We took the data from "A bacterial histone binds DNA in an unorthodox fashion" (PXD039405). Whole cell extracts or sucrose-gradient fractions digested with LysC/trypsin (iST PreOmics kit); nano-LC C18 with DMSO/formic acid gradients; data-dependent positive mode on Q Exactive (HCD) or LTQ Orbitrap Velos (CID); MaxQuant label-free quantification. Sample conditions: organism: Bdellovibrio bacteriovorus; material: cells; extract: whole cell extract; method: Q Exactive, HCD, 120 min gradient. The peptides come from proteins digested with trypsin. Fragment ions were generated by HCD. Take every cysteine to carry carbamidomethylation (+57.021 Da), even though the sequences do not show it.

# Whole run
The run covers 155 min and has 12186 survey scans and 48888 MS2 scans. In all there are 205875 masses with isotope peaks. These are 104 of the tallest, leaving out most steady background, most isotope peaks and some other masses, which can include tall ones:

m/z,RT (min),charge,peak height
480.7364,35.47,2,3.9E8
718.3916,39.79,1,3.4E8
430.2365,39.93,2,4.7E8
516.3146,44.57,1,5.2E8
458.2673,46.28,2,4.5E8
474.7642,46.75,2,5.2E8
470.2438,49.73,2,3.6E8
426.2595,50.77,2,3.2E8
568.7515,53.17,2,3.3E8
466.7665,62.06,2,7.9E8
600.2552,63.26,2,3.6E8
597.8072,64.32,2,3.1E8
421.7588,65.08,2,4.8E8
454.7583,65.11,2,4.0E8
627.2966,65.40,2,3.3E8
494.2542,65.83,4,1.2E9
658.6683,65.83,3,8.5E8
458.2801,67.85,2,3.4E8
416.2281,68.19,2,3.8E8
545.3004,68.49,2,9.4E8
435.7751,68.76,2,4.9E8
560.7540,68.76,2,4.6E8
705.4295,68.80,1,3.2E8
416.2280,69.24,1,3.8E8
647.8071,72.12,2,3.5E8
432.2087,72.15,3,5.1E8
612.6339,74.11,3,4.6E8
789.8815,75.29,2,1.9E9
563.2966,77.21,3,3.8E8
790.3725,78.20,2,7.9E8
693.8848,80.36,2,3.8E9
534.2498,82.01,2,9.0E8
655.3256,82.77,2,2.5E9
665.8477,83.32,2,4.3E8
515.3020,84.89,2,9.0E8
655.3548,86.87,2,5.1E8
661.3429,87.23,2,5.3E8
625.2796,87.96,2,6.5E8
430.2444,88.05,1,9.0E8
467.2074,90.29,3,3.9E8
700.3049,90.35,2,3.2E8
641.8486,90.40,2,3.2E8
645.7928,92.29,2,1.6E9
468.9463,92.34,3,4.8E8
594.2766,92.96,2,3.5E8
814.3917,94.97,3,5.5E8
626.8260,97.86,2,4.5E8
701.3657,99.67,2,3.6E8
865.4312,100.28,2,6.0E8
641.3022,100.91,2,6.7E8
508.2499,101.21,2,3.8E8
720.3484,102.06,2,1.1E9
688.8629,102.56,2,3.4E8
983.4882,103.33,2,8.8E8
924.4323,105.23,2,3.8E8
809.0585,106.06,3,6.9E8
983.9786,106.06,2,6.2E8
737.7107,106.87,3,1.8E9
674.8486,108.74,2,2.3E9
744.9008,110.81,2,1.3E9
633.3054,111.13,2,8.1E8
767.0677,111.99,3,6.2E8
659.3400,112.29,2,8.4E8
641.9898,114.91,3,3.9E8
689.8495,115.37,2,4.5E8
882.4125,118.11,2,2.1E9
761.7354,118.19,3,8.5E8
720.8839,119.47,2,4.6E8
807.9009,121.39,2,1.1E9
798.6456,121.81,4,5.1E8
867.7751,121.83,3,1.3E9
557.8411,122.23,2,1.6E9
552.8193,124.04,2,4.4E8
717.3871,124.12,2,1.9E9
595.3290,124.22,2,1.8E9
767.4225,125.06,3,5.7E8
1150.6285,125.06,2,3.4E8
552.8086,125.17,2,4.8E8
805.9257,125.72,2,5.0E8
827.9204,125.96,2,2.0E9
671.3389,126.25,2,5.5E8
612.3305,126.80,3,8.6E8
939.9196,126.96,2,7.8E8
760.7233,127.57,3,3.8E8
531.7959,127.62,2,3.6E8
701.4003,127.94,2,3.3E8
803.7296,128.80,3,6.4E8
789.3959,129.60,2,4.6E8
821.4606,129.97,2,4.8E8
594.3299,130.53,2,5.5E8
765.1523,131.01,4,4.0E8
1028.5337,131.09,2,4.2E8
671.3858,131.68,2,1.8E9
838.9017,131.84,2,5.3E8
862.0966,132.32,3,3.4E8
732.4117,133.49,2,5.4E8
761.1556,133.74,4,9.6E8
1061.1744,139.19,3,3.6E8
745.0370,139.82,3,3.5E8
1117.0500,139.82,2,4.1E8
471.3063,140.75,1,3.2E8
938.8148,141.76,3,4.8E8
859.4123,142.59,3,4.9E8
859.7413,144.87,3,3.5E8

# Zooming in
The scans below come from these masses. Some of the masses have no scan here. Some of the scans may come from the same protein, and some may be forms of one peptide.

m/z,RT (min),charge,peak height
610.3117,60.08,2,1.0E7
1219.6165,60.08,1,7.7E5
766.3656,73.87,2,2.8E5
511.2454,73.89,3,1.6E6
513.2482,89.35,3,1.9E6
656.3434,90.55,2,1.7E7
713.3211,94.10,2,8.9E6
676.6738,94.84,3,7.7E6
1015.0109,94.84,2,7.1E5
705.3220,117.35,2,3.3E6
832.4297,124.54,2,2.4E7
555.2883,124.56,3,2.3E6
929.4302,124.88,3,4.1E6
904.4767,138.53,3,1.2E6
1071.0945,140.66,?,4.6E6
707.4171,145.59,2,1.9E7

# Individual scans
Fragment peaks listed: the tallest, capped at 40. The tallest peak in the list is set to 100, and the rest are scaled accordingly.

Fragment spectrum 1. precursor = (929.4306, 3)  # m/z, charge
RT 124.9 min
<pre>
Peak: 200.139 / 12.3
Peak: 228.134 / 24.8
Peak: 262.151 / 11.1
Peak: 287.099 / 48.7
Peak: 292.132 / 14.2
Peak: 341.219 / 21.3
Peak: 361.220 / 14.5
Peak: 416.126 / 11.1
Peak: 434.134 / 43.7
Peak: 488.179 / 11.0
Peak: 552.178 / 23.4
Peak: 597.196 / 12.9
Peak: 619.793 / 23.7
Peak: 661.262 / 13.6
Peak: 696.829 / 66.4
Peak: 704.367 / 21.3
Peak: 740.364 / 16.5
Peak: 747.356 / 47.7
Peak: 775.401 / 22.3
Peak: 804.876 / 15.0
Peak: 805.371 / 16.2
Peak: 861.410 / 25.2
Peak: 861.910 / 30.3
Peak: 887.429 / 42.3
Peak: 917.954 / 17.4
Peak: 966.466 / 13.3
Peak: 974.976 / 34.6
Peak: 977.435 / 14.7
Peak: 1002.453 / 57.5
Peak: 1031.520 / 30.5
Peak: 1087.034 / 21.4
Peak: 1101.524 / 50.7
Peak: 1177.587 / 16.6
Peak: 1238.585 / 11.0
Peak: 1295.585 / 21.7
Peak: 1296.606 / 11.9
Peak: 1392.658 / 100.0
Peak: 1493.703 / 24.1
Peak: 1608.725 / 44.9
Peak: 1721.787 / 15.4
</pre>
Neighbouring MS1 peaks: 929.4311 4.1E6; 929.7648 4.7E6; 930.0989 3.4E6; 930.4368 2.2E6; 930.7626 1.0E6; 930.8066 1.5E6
Possible peptides:
#1 DGNM[Oxidation]YQINLIDTPGHVDFSYEVSR | 99%
From: Elongation factor 4 (lepA, P60930)
Marked peaks: 200.139: internal IN-CO | 228.134: internal IN | 262.151: y2 | 287.099: b3 | 292.132: internal YQ | 341.219: internal INL | 361.220: y3 | 416.126: b4-H2O | 434.134: b4 | 597.196: b5 | 619.793: y10(2+) | 661.262: b6-CH4SO | 696.829: y12(2+) | 740.364: y6 | 747.356: y13(2+) | 804.876: y14(2+) | 805.371: y14(2+) M+1 | 861.410: y15(2+) | 861.910: y15(2+) M+1 | 887.429: y7 | 917.954: y16(2+) | 966.466: y17-NH3(2+) | 974.976: y17(2+) | 1002.453: y8 | 1031.520: y18(2+) | 1087.034: y19-NH3(2+) | 1101.524: y9 | 1238.585: y10 | 1392.658: y12 | 1493.703: y13 | 1608.725: y14

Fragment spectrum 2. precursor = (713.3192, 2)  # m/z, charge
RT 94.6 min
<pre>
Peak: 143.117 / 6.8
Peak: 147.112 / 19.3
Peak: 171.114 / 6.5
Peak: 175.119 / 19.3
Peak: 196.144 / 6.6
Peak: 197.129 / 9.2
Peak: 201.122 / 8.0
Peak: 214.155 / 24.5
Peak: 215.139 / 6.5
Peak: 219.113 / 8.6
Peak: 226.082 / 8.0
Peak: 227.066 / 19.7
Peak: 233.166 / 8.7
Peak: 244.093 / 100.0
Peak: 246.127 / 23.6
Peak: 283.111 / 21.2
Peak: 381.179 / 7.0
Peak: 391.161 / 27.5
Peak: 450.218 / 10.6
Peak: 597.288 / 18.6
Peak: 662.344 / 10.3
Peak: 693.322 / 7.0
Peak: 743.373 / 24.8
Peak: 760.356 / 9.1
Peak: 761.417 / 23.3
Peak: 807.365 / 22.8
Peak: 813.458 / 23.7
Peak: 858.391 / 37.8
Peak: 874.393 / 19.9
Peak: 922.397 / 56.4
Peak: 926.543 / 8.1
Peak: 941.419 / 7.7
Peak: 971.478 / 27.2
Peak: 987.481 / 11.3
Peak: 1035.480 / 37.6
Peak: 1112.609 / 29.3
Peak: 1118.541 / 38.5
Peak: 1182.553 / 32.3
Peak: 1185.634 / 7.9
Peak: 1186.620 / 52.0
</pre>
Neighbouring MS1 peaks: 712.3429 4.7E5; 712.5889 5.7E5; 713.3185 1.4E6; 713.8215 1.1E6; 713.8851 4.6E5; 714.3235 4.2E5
Possible peptides:
#1 DQFLDNM[Oxidation]ELER | 99%
From: Elongation factor 4 (lepA, P60930)
Marked peaks: 175.119: y1 | 226.082: b2-H2O | 227.066: b2-NH3 | 244.093: b2 | 391.161: b3 | 693.322: y5 | 743.373: y6-CH4SO | 807.365: y6 | 858.391: y7-CH4SO | 922.397: y7 | 971.478: y8-CH4SO | 1035.480: y8 | 1118.541: y9-CH4SO | 1182.553: y9

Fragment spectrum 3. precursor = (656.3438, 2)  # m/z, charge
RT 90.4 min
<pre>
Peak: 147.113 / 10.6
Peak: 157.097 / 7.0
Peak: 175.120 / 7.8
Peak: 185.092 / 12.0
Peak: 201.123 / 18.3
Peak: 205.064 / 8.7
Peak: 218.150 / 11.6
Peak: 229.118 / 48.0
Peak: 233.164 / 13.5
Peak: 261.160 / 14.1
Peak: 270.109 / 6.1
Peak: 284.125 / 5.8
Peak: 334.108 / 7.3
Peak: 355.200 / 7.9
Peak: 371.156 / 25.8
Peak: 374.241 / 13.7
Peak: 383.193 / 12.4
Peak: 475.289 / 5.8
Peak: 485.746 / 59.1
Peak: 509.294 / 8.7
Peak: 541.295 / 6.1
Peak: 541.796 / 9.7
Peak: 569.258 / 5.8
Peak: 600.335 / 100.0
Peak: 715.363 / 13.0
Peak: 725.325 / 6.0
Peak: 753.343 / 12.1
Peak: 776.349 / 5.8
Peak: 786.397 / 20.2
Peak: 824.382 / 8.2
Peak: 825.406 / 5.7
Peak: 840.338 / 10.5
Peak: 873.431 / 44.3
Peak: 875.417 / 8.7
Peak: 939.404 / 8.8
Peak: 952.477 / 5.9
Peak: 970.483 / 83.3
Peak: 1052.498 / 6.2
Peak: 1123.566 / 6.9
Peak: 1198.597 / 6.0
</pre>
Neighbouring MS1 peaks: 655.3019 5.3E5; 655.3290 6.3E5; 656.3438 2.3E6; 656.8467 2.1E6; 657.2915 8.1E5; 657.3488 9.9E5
Possible peptides:
#1 IDLPSADPEGVAK | 99%
From: Elongation factor 4 (lepA, P60930)
Marked peaks: 147.113: y1 | 157.097: internal GV | 185.092: internal PS | 201.123: a2 | 218.150: y2 | 229.118: b2 | 284.125: internal ADP | 371.156: internal PSAD | 374.241: y4 | 383.193: internal PEGV | 485.746: y10(2+) | 600.335: y6 | 715.363: y7 | 786.397: y8 | 873.431: y9 | 952.477: y10-H2O | 970.483: y10 | 1198.597: y12

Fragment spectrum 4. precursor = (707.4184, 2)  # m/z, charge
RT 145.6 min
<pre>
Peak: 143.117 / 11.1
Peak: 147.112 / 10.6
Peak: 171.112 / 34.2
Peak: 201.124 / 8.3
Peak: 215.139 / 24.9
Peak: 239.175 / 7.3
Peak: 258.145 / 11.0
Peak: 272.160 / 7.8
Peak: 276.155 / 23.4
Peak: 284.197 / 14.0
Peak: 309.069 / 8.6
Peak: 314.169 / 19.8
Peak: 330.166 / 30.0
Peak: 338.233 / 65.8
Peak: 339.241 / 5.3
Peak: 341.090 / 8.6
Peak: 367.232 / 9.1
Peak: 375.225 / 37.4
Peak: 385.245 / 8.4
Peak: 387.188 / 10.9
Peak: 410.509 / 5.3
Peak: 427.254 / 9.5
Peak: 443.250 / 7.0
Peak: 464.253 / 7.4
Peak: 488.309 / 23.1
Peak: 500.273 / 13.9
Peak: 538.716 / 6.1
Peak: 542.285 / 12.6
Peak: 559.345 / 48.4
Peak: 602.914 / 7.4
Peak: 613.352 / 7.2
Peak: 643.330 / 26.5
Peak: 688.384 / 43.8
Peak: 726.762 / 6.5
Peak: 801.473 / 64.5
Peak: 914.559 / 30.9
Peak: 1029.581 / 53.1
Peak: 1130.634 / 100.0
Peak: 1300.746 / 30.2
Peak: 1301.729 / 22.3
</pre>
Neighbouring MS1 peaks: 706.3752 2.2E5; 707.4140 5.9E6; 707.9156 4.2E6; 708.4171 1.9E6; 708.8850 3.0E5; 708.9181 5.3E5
Possible peptides:
#1 IGITDILEAIVEK | 90%
From: Elongation factor 4 (lepA, P60930)
Marked peaks: 143.117: a2 | 147.112: y1 | 171.112: b2 | 215.139: internal IT | 258.145: y2-H2O | 272.160: internal GIT | 276.155: y2 | 284.197: b3 | 314.169: internal LEA | 330.166: internal ITD | 367.232: b4-H2O | 375.225: y3 | 385.245: b4 | 387.188: internal GITD | 427.254: internal ILEA | 443.250: internal ITDI | 488.309: y4 | 500.273: b5 | 559.345: y5 | 613.352: b6 | 688.384: y6 | 801.473: y7 | 914.559: y8 | 1029.581: y9 | 1130.634: y10 | 1300.746: y12

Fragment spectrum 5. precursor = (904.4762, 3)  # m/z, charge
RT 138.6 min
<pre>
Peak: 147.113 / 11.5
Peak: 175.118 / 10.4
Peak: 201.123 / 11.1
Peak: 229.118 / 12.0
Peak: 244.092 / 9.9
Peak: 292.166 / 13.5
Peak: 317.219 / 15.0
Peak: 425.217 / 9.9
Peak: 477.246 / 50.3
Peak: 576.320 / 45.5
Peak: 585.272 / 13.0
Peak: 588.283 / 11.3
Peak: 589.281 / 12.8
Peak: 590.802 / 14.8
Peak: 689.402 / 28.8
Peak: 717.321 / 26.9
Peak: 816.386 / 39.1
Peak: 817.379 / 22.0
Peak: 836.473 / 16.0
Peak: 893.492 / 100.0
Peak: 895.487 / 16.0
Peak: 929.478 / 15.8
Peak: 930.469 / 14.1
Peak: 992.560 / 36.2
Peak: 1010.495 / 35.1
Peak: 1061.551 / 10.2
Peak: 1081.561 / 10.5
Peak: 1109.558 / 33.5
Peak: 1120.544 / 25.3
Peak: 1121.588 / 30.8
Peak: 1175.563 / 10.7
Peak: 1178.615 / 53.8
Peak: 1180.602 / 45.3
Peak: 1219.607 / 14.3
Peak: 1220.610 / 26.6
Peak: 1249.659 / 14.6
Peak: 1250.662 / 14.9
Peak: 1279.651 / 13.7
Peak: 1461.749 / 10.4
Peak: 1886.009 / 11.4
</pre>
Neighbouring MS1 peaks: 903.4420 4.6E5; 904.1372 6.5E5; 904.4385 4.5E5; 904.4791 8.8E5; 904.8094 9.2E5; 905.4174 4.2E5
Possible peptides:
#1 YKPFPLMQDVLEAGEVGFIVCGIK selected as M+1 | 99%
From: Elongation factor 4 (lepA, P60930)
Marked peaks: 147.113: y1 | 201.123: internal EV-CO | 229.118: internal EV | 244.092: internal QD | 292.166: b2 | 317.219: y3 | 477.246: y4 | 576.320: y5 | 585.272: internal PLMQD | 689.402: y6 | 836.473: y7 | 893.492: y8 | 992.560: y9 | 1120.544: b9 | 1121.588: y10 | 1178.615: y11 | 1219.607: b10 | 1220.610: b10 M+1 | 1249.659: y12 | 1250.662: y12 M+1 | 1461.749: b12

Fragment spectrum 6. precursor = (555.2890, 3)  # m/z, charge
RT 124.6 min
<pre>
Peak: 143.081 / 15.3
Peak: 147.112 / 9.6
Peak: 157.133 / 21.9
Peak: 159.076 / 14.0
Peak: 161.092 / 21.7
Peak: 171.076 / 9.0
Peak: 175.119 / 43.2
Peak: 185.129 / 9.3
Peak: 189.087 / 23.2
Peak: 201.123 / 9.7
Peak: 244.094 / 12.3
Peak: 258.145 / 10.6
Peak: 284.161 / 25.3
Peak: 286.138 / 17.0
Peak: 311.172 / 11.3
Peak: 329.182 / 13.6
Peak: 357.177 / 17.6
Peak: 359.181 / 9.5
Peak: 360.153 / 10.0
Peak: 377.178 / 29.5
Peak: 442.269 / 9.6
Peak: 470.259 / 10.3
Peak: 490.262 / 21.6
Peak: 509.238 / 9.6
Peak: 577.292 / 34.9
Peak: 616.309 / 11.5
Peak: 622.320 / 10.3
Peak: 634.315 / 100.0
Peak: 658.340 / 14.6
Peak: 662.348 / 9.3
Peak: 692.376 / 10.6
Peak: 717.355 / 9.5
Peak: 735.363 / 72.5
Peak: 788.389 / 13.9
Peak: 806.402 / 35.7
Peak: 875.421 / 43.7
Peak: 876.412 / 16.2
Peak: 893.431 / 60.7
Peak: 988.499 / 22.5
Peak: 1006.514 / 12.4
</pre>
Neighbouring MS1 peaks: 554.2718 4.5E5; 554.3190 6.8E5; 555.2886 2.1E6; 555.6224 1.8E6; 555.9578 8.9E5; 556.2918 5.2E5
Possible peptides:
#1 STLADGLLSATGSLSDR | 99%
From: Elongation factor 4 (lepA, P60930)
Marked peaks: 157.133: internal LA-CO | 159.076: internal SA | 161.092: a2 | 171.076: b2-H2O | 175.119: y1 | 185.129: internal LA | 189.087: b2 | 201.123: internal LS | 244.094: internal ADG | 258.145: internal GSL | 284.161: b3-H2O | 286.138: internal DGL | 357.177: internal LADG | 359.181: y7-H2O(2+) | 360.153: y3-NH3 | 377.178: y3 | 490.262: y4 | 577.292: y5 | 616.309: y6-H2O | 634.315: y6 | 658.340: b7 | 717.355: y7-H2O | 735.363: y7 | 788.389: y8-H2O | 806.402: y8 | 875.421: y9-H2O | 876.412: y9-NH3 | 893.431: y9 | 988.499: y10-H2O | 1006.514: y10

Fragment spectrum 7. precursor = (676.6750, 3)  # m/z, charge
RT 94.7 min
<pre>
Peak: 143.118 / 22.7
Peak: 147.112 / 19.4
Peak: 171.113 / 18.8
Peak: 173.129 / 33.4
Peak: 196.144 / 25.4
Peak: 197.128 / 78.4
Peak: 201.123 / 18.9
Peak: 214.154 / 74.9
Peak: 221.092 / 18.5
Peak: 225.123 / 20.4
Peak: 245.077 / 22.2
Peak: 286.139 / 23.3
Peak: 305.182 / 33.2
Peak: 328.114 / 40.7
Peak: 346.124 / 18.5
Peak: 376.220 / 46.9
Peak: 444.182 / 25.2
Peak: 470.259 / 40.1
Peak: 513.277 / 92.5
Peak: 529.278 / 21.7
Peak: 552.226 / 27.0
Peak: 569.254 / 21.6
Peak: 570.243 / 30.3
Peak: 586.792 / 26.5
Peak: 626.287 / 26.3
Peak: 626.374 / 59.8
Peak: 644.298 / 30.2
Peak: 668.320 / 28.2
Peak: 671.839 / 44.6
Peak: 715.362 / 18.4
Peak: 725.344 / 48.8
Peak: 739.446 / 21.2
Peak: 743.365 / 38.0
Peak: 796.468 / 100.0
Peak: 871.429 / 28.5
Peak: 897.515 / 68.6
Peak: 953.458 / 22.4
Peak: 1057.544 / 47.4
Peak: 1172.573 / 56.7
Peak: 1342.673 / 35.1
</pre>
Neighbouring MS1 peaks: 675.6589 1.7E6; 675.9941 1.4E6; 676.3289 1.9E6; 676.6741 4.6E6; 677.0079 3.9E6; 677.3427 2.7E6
Possible peptides:
#1 QIEDTVGLDCTGIIHASAK | 99%
From: Elongation factor 4 (lepA, P60930)
Marked peaks: 143.118: internal GL-CO | 147.112: y1 | 171.113: internal GL | 201.123: y2-NH3 | 214.154: a2 | 225.123: b2-NH3 | 245.077: internal ED | 286.139: internal GLD | 305.182: y3 | 328.114: internal EDT-H2O | 346.124: internal EDT | 376.220: y4 | 513.277: y5 | 529.278: y10(2+) | 569.254: b5-H2O | 570.243: b5-NH3 | 586.792: y11(2+) | 668.320: b6-H2O | 671.839: y13(2+) | 715.362: a7 | 725.344: b7-H2O | 739.446: y7 | 743.365: b7 | 796.468: y8 | 897.515: y9 | 953.458: b9-H2O | 1057.544: y10 | 1172.573: y11 | 1342.673: y13

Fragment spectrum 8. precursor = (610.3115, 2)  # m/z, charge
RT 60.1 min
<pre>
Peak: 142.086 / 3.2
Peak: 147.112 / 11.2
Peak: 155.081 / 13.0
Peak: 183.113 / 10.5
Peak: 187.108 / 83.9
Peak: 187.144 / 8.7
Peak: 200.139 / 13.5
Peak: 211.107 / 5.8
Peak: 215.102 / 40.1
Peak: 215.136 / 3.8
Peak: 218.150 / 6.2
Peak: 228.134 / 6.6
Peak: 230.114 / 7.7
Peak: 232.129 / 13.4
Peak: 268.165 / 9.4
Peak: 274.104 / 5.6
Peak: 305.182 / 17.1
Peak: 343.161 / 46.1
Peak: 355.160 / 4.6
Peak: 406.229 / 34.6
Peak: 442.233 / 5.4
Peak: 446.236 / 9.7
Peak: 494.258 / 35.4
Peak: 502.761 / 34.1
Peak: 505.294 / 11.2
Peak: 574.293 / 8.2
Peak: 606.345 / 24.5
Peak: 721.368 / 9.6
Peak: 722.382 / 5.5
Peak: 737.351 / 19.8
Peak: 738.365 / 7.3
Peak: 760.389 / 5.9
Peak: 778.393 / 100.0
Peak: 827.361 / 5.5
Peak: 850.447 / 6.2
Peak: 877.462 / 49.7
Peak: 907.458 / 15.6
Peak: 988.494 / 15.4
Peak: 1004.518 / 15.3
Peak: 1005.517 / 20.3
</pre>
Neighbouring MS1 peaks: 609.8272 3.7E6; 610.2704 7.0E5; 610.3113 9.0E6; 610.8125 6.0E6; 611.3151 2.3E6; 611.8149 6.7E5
Possible peptides:
#1 DVQVGDTVTSAK | 99%
From: Elongation factor 4 (lepA, P60930)
Marked peaks: 147.112: y1 | 187.108: a2 | 200.139: y2-H2O | 215.102: b2 | 218.150: y2 | 228.134: internal VQ | 274.104: internal GDT | 305.182: y3 | 343.161: b3 | 406.229: y4 | 442.233: b4 | 494.258: y10-H2O(2+) | 505.294: y5 | 606.345: y6 | 721.368: y7 | 760.389: y8-H2O | 778.393: y8 | 877.462: y9 | 988.494: y10-NH3 | 1005.517: y10
Probably mixed in: LTPGIYQGGNAK (2+, m/z 609.83): 446.236: y5 | 574.293: y6 | 737.351: y7 | 907.458: y9 | 1004.518: y10

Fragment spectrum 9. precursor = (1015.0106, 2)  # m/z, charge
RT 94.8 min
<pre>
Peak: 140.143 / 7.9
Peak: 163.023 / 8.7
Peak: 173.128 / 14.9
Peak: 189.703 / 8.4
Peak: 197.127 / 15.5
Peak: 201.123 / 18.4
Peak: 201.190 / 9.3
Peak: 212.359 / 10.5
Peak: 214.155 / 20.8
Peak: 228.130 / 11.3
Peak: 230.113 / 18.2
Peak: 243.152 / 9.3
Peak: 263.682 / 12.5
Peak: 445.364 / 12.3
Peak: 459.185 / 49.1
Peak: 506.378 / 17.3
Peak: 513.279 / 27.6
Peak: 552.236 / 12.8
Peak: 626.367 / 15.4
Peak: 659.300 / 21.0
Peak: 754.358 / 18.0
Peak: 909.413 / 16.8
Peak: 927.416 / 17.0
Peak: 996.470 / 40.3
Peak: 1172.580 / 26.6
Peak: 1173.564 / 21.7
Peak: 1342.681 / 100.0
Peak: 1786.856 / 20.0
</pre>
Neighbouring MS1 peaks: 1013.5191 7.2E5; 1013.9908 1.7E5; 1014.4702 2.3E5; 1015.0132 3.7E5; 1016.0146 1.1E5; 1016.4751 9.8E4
Possible peptides:
#1 QIEDTVGLDCTGIIHASAK selected as M+1 | 90%
From: Elongation factor 4 (lepA, P60930)
Marked peaks: 201.123: y2-NH3 | 214.155: a2 | 230.113: internal ASA | 513.279: y5 | 626.367: y6 | 1172.580: y11 | 1342.681: y13 | 1786.856: y17

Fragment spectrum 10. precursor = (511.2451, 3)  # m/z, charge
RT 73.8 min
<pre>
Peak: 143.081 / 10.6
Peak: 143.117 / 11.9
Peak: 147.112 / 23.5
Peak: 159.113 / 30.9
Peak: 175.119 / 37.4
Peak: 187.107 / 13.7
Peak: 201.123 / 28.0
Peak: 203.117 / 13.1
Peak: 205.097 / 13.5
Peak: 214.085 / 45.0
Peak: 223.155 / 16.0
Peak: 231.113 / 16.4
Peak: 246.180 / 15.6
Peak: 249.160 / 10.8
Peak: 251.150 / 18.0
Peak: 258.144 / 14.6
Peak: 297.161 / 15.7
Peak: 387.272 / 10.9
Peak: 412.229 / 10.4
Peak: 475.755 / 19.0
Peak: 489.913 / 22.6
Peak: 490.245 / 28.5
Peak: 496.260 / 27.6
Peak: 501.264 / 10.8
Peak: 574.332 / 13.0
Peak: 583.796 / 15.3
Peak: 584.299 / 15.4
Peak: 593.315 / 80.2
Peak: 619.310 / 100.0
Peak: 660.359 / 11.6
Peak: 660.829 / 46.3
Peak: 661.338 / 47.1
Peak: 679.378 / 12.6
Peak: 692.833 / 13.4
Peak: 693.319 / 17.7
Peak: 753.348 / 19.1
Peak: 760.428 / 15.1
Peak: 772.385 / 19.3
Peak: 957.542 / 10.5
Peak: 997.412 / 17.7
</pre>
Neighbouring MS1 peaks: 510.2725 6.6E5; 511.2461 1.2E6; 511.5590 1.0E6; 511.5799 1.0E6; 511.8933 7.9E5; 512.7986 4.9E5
Possible peptides:
#1 FM[Oxidation]ATDRDYEVLR | 99%
From: Elongation factor 4 (lepA, P60930)
Marked peaks: 175.119: y1 | 231.113: b2-CH4SO | 387.272: y3 | 475.755: y7(2+) | 489.913: parent-CH4SO(3+) | 490.245: parent-CH4SO(3+) M+1 | 583.796: y9(2+) | 584.299: y9(2+) M+1 | 619.310: y10(2+) | 660.829: y11-CH4SO(2+) | 679.378: y5 | 692.833: y11(2+)
Probably mixed in: FGISMDECPPSHR (3+, m/z 511.56): 205.097: b2 | 496.260: y4 | 593.315: y5 | 753.348: y6 | 997.412: y8

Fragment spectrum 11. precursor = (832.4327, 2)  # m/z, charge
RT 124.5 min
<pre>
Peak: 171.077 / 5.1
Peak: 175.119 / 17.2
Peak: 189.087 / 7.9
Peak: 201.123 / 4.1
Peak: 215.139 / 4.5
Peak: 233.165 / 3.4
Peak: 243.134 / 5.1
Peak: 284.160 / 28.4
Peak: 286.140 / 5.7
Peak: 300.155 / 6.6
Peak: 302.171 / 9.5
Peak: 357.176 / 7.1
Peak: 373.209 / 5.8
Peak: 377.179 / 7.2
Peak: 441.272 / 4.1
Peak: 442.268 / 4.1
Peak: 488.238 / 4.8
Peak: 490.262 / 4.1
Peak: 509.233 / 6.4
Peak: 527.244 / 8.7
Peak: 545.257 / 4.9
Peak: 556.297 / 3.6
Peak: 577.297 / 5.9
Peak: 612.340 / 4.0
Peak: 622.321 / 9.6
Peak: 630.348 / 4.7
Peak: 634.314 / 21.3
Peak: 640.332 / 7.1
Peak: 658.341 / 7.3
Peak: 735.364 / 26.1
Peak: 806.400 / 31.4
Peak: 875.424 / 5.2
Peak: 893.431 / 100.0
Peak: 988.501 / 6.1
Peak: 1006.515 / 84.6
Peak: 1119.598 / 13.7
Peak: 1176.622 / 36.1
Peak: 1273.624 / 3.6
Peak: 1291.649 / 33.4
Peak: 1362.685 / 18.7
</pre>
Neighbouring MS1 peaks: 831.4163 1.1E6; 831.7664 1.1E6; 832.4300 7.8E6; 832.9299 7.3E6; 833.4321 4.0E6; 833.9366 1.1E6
Same neutral mass as scan 6, in a different charge state and at about the same time. The peaks in common include scan 6's y3, y4, y5, y6, y7, y8, y9 and y10.
Possible peptides:
#1 STLADGLLSATGSLSDR | 99%
From: Elongation factor 4 (lepA, P60930)
Marked peaks: 171.077: b2-H2O | 175.119: y1 | 189.087: b2 | 201.123: internal LS | 215.139: internal TL | 284.160: b3-H2O | 286.140: internal DGL | 300.155: internal LAD | 302.171: b3 | 357.176: internal LADG | 373.209: b4 | 377.179: y3 | 488.238: b5 | 490.262: y4 | 527.244: b6-H2O | 545.257: b6 | 577.297: y5 | 630.348: a7 | 634.314: y6 | 640.332: b7-H2O | 658.341: b7 | 735.364: y7 | 806.400: y8 | 875.424: y9-H2O | 893.431: y9 | 988.501: y10-H2O | 1006.515: y10 | 1119.598: y11 | 1176.622: y12 | 1291.649: y13 | 1362.685: y14

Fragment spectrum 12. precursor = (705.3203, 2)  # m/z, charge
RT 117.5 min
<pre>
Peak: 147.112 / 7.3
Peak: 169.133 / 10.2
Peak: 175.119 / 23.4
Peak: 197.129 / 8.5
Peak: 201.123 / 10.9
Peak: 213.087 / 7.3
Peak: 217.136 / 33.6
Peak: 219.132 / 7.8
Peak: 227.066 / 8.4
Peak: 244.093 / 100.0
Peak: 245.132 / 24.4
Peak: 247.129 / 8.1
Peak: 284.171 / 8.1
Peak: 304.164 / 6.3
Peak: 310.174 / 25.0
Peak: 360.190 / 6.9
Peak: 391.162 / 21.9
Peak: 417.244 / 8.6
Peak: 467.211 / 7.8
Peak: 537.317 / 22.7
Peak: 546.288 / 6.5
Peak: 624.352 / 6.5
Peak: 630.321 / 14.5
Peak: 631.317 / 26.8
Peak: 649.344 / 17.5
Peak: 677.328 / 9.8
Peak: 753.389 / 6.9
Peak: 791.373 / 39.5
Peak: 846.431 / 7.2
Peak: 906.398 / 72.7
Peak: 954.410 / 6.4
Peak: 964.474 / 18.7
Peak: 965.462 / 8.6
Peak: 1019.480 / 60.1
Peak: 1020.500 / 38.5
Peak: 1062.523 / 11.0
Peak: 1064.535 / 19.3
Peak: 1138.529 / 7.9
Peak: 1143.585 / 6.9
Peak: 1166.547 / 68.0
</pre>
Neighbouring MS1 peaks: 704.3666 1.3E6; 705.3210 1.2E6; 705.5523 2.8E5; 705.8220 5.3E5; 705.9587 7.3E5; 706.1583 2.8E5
Against scan 2, the neutral mass is about 16.00 Da lighter. Shared peaks include scan 2's b2, b3 and y1. Moved by the same mass: that scan's y5 to 677.328, y6 to 791.373, y7 to 906.398, y8 to 1019.480, y9 to 1166.547.
Possible peptides:
#1 DQFLDNMELER | 99%
From: Elongation factor 4 (lepA, P60930)
Marked peaks: 175.119: y1 | 227.066: b2-NH3 | 244.093: b2 | 304.164: y2 | 391.162: b3 | 417.244: y3 | 546.288: y4 | 677.328: y5 | 791.373: y6 | 906.398: y7 | 1019.480: y8 | 1166.547: y9

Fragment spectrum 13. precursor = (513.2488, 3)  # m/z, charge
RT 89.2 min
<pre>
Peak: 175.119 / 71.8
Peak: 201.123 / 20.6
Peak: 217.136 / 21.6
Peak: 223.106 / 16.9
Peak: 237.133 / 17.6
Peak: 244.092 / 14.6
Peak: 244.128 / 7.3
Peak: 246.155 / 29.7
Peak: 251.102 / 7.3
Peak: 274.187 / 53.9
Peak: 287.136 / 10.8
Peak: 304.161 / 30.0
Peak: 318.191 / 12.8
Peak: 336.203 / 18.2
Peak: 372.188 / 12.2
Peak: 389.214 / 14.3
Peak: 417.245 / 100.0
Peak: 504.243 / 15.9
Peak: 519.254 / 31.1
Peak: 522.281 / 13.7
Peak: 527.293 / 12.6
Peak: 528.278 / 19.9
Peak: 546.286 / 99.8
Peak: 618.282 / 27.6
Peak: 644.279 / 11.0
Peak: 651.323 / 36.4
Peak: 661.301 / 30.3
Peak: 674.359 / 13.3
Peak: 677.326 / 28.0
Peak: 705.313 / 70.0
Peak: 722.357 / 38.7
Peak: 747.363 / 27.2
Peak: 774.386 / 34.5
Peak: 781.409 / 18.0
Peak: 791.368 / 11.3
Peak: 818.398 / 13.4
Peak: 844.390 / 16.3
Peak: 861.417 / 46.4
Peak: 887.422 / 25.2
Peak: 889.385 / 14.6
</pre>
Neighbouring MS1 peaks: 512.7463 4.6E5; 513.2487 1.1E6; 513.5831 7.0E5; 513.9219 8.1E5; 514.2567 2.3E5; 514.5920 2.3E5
Compared with scan 12, this peptide measures about 128.10 Da heavier. Shared peaks include scan 12's y1, y2, y3, y4, y5 and y6. Shifted by that mass: that scan's b2 to 372.188 (b3 here), b3 to 519.254 (b4 here).
Possible peptides:
#1 KDQFLDNMELER | 99%
From: Elongation factor 4 (lepA, P60930)
Marked peaks: 175.119: y1 | 244.092: internal DQ | 244.128: b2 | 287.136: y2-NH3 | 304.161: y2 | 372.188: b3 | 417.245: y3 | 519.254: b4 | 528.278: y4-H2O | 546.286: y4 | 677.326: y5 | 705.313: y11(2+) | 747.363: b6 | 791.368: y6
Probably mixed in: HVVWEALSNDDVR (3+, m/z 513.92): 237.133: b2 | 274.187: y2 | 336.203: b3 | 389.214: y3 | 504.243: y4 | 522.281: b4 | 618.282: y5 | 651.323: b5 | 722.357: b6 | 818.398: y7

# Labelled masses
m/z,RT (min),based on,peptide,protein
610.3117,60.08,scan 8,DVQVGDTVTSAK,lepA
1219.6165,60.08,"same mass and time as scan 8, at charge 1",DVQVGDTVTSAK,lepA
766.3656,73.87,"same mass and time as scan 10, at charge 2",FM[Oxidation]ATDRDYEVLR,lepA
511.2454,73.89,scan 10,FM[Oxidation]ATDRDYEVLR,lepA
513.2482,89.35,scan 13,KDQFLDNMELER,lepA
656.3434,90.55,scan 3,IDLPSADPEGVAK,lepA
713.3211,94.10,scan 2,DQFLDNM[Oxidation]ELER,lepA
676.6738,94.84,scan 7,QIEDTVGLDCTGIIHASAK,lepA
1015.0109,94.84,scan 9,QIEDTVGLDCTGIIHASAK selected as M+1,lepA
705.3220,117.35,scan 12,DQFLDNMELER,lepA
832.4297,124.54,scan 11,STLADGLLSATGSLSDR,lepA
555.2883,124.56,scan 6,STLADGLLSATGSLSDR,lepA
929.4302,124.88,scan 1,DGNM[Oxidation]YQINLIDTPGHVDFSYEVSR,lepA
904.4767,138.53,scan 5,YKPFPLMQDVLEAGEVGFIVCGIK selected as M+1,lepA
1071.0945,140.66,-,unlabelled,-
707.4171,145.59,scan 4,IGITDILEAIVEK,lepA

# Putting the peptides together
- Scans 1, 2, 3, 4, 5, 6, 7, 8, 9, 10, 11, 12 and 13: 10 peptides of Elongation factor 4 (lepA, P60930). These scans cover residues 20-36, 39-50, 69-92, 135-166, 169-181, 227-238, 242-265 and 269-280 of its 599 residues.